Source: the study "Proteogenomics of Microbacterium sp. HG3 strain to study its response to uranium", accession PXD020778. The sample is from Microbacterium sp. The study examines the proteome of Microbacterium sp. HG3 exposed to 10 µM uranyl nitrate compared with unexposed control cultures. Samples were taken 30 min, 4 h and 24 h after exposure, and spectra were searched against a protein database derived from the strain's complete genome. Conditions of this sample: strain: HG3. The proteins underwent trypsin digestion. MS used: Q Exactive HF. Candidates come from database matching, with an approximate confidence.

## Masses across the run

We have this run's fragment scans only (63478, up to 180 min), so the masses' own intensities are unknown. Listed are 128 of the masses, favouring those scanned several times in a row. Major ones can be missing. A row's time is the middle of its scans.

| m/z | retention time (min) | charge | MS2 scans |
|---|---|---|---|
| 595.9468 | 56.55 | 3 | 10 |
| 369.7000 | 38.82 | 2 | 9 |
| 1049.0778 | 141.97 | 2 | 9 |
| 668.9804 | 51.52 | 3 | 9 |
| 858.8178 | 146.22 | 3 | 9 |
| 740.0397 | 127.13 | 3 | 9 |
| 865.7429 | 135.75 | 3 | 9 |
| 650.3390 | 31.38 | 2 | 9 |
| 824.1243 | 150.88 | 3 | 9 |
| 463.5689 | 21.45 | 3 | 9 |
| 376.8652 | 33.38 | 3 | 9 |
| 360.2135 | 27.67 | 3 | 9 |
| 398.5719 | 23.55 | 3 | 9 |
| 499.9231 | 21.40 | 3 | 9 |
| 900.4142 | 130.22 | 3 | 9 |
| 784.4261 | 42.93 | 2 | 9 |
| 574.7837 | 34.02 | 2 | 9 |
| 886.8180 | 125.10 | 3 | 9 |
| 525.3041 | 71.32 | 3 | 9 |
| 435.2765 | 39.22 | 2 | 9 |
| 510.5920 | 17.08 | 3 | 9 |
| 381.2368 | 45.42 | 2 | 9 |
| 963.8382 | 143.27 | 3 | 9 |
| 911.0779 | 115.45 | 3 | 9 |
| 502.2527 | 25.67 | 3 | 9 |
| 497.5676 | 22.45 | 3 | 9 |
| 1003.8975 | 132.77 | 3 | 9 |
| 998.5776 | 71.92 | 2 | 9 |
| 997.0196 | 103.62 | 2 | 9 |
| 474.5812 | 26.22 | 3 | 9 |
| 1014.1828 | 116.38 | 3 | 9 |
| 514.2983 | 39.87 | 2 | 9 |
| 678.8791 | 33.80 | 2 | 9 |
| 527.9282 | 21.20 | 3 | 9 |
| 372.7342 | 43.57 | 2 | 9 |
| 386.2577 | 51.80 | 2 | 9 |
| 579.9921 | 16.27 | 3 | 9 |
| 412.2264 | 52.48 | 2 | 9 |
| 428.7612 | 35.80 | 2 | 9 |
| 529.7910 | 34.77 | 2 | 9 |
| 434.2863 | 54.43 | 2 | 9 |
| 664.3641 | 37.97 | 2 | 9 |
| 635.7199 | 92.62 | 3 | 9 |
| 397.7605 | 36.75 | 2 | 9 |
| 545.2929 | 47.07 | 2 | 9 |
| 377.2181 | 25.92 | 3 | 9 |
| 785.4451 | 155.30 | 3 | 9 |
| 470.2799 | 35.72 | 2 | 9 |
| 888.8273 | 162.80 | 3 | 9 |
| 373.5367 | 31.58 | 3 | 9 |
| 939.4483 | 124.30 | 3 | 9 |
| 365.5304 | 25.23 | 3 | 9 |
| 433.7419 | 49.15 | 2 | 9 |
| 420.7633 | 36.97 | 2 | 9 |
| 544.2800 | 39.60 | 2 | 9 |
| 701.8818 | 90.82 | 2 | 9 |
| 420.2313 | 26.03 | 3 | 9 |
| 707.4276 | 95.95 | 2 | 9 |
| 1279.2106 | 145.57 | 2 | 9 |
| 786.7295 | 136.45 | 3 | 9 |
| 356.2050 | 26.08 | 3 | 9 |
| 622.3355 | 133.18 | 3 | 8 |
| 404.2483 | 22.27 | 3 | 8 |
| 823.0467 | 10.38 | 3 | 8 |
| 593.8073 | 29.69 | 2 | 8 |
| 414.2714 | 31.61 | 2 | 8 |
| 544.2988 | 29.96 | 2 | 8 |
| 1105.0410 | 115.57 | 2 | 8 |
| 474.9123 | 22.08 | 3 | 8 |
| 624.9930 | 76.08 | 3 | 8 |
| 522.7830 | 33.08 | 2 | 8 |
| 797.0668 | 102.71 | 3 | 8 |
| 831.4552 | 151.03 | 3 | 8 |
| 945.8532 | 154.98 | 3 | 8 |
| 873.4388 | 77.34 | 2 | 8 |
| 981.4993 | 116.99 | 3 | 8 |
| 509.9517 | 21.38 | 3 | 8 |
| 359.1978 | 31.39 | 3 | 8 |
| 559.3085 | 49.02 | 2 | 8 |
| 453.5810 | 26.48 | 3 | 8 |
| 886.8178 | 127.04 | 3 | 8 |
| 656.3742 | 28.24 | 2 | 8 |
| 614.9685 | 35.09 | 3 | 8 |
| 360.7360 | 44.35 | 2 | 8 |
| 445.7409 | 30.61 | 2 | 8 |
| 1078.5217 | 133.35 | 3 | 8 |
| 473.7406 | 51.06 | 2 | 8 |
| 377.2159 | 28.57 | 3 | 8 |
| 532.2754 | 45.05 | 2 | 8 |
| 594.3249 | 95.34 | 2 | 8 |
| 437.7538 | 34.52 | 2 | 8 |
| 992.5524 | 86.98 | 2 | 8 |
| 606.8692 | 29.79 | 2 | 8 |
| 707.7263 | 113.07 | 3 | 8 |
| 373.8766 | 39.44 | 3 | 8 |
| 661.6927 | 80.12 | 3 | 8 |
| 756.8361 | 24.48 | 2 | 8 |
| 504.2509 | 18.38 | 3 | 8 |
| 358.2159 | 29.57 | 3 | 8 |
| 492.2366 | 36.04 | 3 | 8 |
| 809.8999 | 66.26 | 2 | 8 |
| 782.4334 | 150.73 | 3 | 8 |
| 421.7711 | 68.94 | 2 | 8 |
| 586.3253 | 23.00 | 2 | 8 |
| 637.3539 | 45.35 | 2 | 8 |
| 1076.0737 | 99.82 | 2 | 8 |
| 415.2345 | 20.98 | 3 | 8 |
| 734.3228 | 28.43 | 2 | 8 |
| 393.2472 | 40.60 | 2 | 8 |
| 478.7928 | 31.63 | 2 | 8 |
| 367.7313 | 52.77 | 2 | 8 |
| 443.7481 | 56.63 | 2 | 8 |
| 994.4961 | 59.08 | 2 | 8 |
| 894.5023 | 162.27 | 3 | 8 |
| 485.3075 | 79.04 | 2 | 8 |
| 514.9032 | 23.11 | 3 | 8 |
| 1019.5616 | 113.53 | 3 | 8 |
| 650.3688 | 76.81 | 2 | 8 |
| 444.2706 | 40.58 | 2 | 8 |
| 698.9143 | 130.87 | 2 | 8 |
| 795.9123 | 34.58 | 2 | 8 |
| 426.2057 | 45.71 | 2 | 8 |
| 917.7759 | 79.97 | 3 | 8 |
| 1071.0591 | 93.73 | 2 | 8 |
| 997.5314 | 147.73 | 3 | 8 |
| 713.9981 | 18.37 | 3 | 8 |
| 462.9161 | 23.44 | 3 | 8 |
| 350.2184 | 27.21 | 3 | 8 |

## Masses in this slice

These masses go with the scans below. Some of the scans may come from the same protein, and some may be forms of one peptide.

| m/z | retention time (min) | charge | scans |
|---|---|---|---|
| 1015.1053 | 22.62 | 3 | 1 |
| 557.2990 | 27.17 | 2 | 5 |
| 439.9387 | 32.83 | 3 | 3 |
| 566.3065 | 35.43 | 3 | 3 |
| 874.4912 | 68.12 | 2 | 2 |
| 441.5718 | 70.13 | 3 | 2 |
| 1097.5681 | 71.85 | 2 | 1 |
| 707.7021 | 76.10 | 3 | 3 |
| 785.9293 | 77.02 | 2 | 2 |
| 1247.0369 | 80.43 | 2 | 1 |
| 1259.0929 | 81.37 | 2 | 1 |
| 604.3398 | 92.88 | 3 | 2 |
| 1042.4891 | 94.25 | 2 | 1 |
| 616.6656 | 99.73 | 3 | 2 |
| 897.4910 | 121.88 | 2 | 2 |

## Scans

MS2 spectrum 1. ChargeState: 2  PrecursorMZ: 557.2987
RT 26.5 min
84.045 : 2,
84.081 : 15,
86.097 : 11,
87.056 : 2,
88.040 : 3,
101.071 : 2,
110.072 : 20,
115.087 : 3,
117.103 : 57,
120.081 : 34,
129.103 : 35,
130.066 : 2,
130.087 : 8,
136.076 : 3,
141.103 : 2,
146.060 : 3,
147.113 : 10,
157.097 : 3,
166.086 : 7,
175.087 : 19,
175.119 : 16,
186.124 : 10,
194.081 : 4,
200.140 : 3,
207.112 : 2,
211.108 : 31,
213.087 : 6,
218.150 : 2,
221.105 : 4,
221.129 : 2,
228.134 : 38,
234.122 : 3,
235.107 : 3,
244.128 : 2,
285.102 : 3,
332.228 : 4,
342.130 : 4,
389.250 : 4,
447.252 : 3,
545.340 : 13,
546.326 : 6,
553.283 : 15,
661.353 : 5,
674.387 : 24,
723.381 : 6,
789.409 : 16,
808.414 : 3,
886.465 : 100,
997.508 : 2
Leading candidate: VQPDEGVTIR (0.99)
Fragment ions: 175.119 -> y1, 389.250 -> y3, 545.340 -> y5, 674.387 -> y6, 789.409 -> y7, 886.465 -> y8, 228.134 -> b2, 997.508 -> y9-NH3, 211.108 -> b2-NH3, 200.140 -> a2, 129.103 -> internal GV-CO, 157.097 -> internal GV, 213.087 -> internal PD, 342.130 -> internal PDE, 84.045 -> imm(E-H2O), 86.097 -> imm(L/I), 88.040 -> imm(D), 101.071 -> imm(Q)

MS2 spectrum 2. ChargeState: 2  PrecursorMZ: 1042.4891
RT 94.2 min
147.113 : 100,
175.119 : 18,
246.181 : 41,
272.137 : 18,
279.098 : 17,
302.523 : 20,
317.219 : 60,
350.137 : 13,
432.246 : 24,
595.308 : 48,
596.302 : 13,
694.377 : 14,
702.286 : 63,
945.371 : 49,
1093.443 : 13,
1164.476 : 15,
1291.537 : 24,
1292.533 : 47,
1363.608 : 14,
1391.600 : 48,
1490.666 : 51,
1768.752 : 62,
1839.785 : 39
Leading candidate: RDWEDQDFAQVVYDAVK (0.99)
Fragment ions: 147.113 -> y1, 246.181 -> y2, 317.219 -> y3, 432.246 -> y4, 595.308 -> y5, 694.377 -> y6, 272.137 -> b2, 702.286 -> b5, 945.371 -> b7, 1291.537 -> b10, 279.098 -> internal YD, 350.137 -> internal YDA

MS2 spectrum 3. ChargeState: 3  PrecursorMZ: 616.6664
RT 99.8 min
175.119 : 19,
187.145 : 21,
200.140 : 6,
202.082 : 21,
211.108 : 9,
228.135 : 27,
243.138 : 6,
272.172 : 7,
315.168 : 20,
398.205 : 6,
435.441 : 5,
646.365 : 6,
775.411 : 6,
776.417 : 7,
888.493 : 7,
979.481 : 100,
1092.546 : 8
Leading candidate: VQTISNLIPFHEFFR (0.90)
Fragment ions: 175.119 -> y1, 979.481 -> y7, 1092.546 -> y8, 228.135 -> b2, 211.108 -> b2-NH3, 200.140 -> a2, 202.082 -> internal SN, 315.168 -> internal ISN

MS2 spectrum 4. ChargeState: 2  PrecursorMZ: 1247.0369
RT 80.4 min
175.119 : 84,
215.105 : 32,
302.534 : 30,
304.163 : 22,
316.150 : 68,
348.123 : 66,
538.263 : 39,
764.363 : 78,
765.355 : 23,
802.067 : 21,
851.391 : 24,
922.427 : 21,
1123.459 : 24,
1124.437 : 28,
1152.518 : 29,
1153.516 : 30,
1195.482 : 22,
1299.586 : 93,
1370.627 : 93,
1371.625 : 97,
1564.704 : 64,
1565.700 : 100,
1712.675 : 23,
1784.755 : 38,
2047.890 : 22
Leading candidate: DVTMDFGYGHAFTEASPEAYER (0.99)
Fragment ions: 175.119 -> y1, 304.163 -> y2, 538.263 -> y4, 764.363 -> y6, 851.391 -> y7, 922.427 -> y8, 1152.518 -> y10, 1299.586 -> y11, 1370.627 -> y12, 1564.704 -> y14, 215.105 -> b2, 316.150 -> b3, 1123.459 -> b10, 348.123 -> internal TMD, 1153.516 -> y10 isotope, 1371.625 -> y12 isotope, 1565.700 -> y14 isotope

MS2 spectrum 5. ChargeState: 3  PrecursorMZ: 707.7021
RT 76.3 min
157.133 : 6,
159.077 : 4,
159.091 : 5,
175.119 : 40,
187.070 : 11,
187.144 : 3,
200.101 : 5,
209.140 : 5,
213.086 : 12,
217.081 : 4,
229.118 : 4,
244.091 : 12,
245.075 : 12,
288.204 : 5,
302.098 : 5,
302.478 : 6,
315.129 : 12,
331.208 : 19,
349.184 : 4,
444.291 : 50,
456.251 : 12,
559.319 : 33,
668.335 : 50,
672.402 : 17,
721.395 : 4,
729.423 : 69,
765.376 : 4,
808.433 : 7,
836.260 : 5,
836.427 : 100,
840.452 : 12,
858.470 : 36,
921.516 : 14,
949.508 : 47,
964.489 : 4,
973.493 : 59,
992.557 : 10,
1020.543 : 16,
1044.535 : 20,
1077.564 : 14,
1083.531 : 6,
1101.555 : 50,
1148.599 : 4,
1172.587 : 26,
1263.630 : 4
Leading candidate: DALRPDPALAGADEGLDLGVR (0.99)
Fragment ions: 175.119 -> y1, 331.208 -> y3, 444.291 -> y4, 559.319 -> y5, 672.402 -> y6, 729.423 -> y7, 858.470 -> y8, 973.493 -> y9, 1044.535 -> y10, 1101.555 -> y11, 1172.587 -> y12, 187.070 -> b2, 456.251 -> b4, 668.335 -> b6, 836.427 -> b8, 949.508 -> b9, 1020.543 -> b10, 1077.564 -> b11, 1148.599 -> b12, 1263.630 -> b13, 840.452 -> y8-H2O, 1083.531 -> y11-H2O, 159.077 -> a2, 808.433 -> a8, 921.516 -> a9, 992.557 -> a10, 200.101 -> internal AGA, 213.086 -> internal PD, 217.081 -> internal DE-CO, 229.118 -> internal LD, 244.091 -> internal GAD, 245.075 -> internal DE, 302.098 -> internal DEG, 315.129 -> internal AGAD

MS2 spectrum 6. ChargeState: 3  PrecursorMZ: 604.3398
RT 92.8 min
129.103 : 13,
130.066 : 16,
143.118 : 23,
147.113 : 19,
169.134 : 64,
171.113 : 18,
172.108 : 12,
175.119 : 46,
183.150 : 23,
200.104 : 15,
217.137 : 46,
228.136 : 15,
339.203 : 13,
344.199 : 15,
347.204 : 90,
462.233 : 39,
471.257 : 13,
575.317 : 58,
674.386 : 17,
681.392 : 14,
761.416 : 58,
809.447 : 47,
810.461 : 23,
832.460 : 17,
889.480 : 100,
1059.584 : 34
Leading candidate: QALSAPIAGLGASVLDATR (0.99)
Fragment ions: 175.119 -> y1, 347.204 -> y3, 462.233 -> y4, 575.317 -> y5, 674.386 -> y6, 761.416 -> y7, 832.460 -> y8, 889.480 -> y9, 1059.584 -> y11, 200.104 -> b2, 471.257 -> b5, 681.392 -> b7, 809.447 -> b9, 172.108 -> a2, 143.118 -> internal GL-CO, 171.113 -> internal GL, 228.136 -> internal GLG, 339.203 -> internal PIAG

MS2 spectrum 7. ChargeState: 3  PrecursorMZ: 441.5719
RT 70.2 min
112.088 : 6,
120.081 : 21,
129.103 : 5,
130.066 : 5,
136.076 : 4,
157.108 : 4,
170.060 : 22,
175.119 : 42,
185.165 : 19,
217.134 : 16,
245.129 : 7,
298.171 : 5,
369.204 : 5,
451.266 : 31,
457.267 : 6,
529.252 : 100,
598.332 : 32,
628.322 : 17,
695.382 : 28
Leading candidate: RWADVPFYLR (0.99)
Fragment ions: 175.119 -> y1, 451.266 -> y3, 598.332 -> y4, 695.382 -> y5, 529.252 -> b4, 628.322 -> b5, 157.108 -> y1-H2O, 217.134 -> internal PF-CO, 245.129 -> internal PF, 112.088 -> imm(R-NH3), 120.081 -> imm(F), 136.076 -> imm(Y)

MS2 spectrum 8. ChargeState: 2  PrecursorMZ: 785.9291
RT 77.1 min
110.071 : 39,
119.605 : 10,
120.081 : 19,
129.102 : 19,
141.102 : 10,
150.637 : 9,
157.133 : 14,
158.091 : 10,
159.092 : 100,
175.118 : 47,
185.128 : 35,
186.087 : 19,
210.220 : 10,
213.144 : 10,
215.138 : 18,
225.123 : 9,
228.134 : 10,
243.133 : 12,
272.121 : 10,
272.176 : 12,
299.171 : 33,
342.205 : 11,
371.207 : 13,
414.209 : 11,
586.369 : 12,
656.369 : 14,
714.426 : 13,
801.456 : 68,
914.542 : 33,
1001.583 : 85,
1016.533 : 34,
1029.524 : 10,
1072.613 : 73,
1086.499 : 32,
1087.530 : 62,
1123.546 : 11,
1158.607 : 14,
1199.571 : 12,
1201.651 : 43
Leading candidate: LANAEASLSQALNLR (0.99)
Fragment ions: 175.118 -> y1, 586.369 -> y5, 714.426 -> y6, 801.456 -> y7, 914.542 -> y8, 1001.583 -> y9, 1072.613 -> y10, 1201.651 -> y11, 185.128 -> b2, 299.171 -> b3, 158.091 -> y1-NH3, 157.133 -> a2, 186.087 -> internal AN, 228.134 -> internal LN, 272.121 -> internal AEA

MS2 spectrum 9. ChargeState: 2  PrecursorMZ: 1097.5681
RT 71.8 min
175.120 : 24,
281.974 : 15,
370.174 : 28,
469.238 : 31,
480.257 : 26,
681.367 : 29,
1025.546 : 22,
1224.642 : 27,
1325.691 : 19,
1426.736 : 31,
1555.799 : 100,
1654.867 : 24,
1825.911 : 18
Leading candidate: VAPTGNVETTQAMTLTVYAAR (0.90)
Fragment ions: 175.120 -> y1, 480.257 -> y4, 1025.546 -> y9, 1224.642 -> y11, 1325.691 -> y12, 1426.736 -> y13, 1825.911 -> y17, 370.174 -> internal PTGN, 469.238 -> internal PTGNV

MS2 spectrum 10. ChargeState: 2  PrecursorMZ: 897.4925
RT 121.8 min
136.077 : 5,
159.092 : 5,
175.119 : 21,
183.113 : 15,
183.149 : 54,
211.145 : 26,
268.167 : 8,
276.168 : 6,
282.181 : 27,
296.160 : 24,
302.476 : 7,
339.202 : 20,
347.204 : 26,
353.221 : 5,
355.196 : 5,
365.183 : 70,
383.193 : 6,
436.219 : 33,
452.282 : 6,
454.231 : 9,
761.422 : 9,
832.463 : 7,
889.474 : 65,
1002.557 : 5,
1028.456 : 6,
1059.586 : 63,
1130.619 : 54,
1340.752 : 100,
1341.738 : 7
Against scan 6, the neutral mass is about 17.03 Da lighter. The peaks in common include scan 6's y1, y3, y7, y9 and y11. Shifted by that mass: scan 6's b5 to 454.231.
Leading candidate: [Gln->pyro-Glu]-QALSAPIAGLGASVLDATR (0.99)
Fragment ions: 175.119 -> y1, 276.168 -> y2, 347.204 -> y3, 761.422 -> y7, 889.474 -> y9, 1002.557 -> y10, 1059.586 -> y11, 1130.619 -> y12, 1340.752 -> y14, 296.160 -> b3, 383.193 -> b4, 454.231 -> b5, 365.183 -> b4-H2O, 436.219 -> b5-H2O, 268.167 -> a3, 355.196 -> a4, 183.149 -> internal PI-CO, 211.145 -> internal PI, 282.181 -> internal API, 339.202 -> internal PIAG, 353.221 -> internal APIA

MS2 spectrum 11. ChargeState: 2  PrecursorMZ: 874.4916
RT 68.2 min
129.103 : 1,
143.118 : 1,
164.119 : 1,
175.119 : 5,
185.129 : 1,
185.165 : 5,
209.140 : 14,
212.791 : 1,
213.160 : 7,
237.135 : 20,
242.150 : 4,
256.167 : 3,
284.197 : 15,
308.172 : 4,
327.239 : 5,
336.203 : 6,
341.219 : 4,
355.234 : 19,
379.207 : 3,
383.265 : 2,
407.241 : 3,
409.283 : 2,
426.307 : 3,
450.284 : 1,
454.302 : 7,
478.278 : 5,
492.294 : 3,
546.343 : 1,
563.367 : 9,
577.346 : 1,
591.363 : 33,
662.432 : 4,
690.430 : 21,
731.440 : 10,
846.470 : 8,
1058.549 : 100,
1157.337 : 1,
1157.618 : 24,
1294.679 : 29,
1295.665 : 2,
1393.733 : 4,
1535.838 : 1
Leading candidate: VLAAVHVPDDLSLATAR (0.99)
Fragment ions: 175.119 -> y1, 731.440 -> y7, 846.470 -> y8, 1058.549 -> y10, 1157.618 -> y11, 1294.679 -> y12, 213.160 -> b2, 284.197 -> b3, 355.234 -> b4, 454.302 -> b5, 591.363 -> b6, 690.430 -> b7, 185.165 -> a2, 327.239 -> a4, 426.307 -> a5, 563.367 -> a6, 662.432 -> a7, 185.129 -> internal LA, 209.140 -> internal VH-CO, 237.135 -> internal VH, 242.150 -> internal AAV, 256.167 -> internal LAA, 308.172 -> internal AVH, 336.203 -> internal VHV, 379.207 -> internal AAVH, 407.241 -> internal AVHV

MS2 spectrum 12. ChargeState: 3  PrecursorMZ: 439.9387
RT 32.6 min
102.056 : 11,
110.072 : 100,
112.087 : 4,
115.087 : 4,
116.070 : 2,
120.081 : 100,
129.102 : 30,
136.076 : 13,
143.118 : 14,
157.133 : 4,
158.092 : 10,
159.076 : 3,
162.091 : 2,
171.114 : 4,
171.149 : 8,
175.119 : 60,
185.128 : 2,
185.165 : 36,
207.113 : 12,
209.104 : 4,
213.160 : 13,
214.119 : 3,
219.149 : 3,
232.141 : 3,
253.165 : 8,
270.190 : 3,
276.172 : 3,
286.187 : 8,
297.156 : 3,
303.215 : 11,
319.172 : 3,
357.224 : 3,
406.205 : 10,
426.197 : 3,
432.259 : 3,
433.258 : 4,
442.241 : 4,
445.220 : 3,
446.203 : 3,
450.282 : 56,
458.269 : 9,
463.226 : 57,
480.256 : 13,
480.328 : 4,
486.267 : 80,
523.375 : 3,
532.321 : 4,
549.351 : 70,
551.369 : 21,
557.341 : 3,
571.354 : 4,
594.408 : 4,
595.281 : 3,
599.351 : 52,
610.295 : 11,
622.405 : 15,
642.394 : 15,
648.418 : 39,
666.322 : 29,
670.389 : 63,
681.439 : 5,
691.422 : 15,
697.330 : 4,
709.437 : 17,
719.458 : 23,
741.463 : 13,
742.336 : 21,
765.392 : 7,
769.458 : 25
Leading candidate: RVTEIAVVFKR (0.99)
Fragment ions: 175.119 -> y1, 303.215 -> y2, 450.282 -> y3, 549.351 -> y4, 648.418 -> y5, 719.458 -> y6, 357.224 -> b3, 486.267 -> b4, 599.351 -> b5, 670.389 -> b6, 769.458 -> b7, 158.092 -> y1-NH3, 286.187 -> y2-NH3, 433.258 -> y3-NH3, 532.321 -> y4-NH3, 120.081 -> b2-NH3++, 458.269 -> a4, 571.354 -> a5, 642.394 -> a6, 741.463 -> a7, 143.118 -> internal AV-CO, 157.133 -> internal IA-CO, 171.114 -> internal AV, 185.128 -> internal IA, 276.172 -> internal FK, 102.056 -> imm(E), 112.087 -> imm(R-NH3)
Further peaks fit a co-eluting peptide: LRPLAASFGSSGR (3+), giving 232.141 -> y2, 270.190 -> b2, 319.172 -> y3, 406.205 -> y4, 463.226 -> y5, 480.328 -> b4, 551.369 -> b5, 610.295 -> y6, 622.405 -> b6, 697.330 -> y7, 709.437 -> b7

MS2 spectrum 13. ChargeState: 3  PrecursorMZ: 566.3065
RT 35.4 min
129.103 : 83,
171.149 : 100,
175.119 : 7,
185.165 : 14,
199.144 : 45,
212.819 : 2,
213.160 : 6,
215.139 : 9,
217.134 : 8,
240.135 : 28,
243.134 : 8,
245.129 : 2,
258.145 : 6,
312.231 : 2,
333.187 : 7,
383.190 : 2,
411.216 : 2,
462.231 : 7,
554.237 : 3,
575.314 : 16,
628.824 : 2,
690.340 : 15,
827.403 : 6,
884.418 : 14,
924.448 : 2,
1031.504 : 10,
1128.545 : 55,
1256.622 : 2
Leading candidate: VVIEKPFGHDLESAR (0.99)
Fragment ions: 175.119 -> y1, 333.187 -> y3, 462.231 -> y4, 575.314 -> y5, 690.340 -> y6, 827.403 -> y7, 884.418 -> y8, 1031.504 -> y9, 1128.545 -> y10, 628.824 -> y11++, 199.144 -> b2, 312.231 -> b3, 171.149 -> a2, 185.165 -> internal VI-CO, 213.160 -> internal VI, 215.139 -> internal IE-CO, 217.134 -> internal PF-CO, 240.135 -> internal EK-H2O, 243.134 -> internal IE, 245.129 -> internal PF, 258.145 -> internal EK, 554.237 -> internal PFGHD

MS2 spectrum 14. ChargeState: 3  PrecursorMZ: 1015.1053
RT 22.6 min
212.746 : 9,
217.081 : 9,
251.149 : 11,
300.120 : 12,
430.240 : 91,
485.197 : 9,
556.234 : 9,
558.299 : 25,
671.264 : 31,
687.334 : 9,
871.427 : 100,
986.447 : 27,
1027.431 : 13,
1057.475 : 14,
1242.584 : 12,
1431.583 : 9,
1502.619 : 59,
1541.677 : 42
Leading candidate: HIAASDSETDTSTDAPSDGQADPSEGAPTGR (0.90)
Fragment ions: 430.240 -> y4, 558.299 -> y6, 687.334 -> y7, 871.427 -> y9, 986.447 -> y10, 1057.475 -> y11, 1541.677 -> y16, 251.149 -> b2, 1027.431 -> b10, 1431.583 -> b14, 1502.619 -> b15, 217.081 -> internal SE, 300.120 -> internal PSD, 485.197 -> internal PSDGQ, 556.234 -> internal PSDGQA

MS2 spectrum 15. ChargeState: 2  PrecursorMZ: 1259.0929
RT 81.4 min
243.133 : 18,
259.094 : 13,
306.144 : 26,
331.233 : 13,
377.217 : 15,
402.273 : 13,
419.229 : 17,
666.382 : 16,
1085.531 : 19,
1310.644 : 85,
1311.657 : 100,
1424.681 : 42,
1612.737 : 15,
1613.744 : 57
Leading candidate: VTGFLEEEGMNPESTTETYAAIK (0.90)
Fragment ions: 331.233 -> y3, 402.273 -> y4, 666.382 -> y6, 1310.644 -> y12, 1424.681 -> y13, 1612.737 -> y15, 243.133 -> internal LE, 259.094 -> internal EE, 306.144 -> internal TGF, 419.229 -> internal TGFL, 1311.657 -> y12 isotope

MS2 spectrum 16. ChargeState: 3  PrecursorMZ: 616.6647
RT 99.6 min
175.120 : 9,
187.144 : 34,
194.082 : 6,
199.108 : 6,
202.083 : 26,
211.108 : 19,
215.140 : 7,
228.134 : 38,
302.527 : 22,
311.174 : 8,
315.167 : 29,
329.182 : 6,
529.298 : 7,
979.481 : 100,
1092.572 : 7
Same precursor as scan 3 and at about the same time. Recurring here: scan 3's b2, y1 and y7.
Leading candidate: VQTISNLIPFHEFFR (0.90)
Fragment ions: 175.120 -> y1, 979.481 -> y7, 1092.572 -> y8, 228.134 -> b2, 329.182 -> b3, 529.298 -> b5, 211.108 -> b2-NH3, 311.174 -> b3-H2O, 187.144 -> internal TI-CO, 202.083 -> internal SN, 215.140 -> internal TI, 315.167 -> internal ISN

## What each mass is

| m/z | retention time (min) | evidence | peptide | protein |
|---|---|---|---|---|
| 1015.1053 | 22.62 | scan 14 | HIAASDSETDTSTDAPSDGQADPSEGAPTGR | - |
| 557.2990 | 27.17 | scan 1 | VQPDEGVTIR | zwf |
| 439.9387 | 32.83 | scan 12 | RVTEIAVVFKR | zwf |
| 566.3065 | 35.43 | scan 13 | VVIEKPFGHDLESAR | zwf |
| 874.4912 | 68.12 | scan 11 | VLAAVHVPDDLSLATAR | zwf |
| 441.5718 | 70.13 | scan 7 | RWADVPFYLR | zwf |
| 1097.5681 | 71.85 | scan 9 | VAPTGNVETTQAMTLTVYAAR | - |
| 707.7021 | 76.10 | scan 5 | DALRPDPALAGADEGLDLGVR | Glycosyltransferase family 2 protein (A0AAD3X5U6) |
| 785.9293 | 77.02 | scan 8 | LANAEASLSQALNLR | TPM domain-containing protein (A0AAJ5V928) |
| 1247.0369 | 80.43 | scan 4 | DVTMDFGYGHAFTEASPEAYER | zwf |
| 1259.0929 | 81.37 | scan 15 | VTGFLEEEGMNPESTTETYAAIK | zwf |
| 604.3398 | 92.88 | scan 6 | QALSAPIAGLGASVLDATR | - |
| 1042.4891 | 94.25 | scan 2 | RDWEDQDFAQVVYDAVK | zwf |
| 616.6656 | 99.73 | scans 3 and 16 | VQTISNLIPFHEFFR | - |
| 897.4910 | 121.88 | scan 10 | [Gln->pyro-Glu]-QALSAPIAGLGASVLDATR | - |

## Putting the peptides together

- Scans 1, 2, 4, 7, 11, 12, 13 and 15: 8 peptides of Glucose-6-phosphate dehydrogenase (zwf, A0ACD4BAP3, Microbacterium maritypicum). These scans cover residues 68-84, 173-187, 297-313, 326-348, 355-364, 372-382, 405-414 and 428-449 of its 516 residues.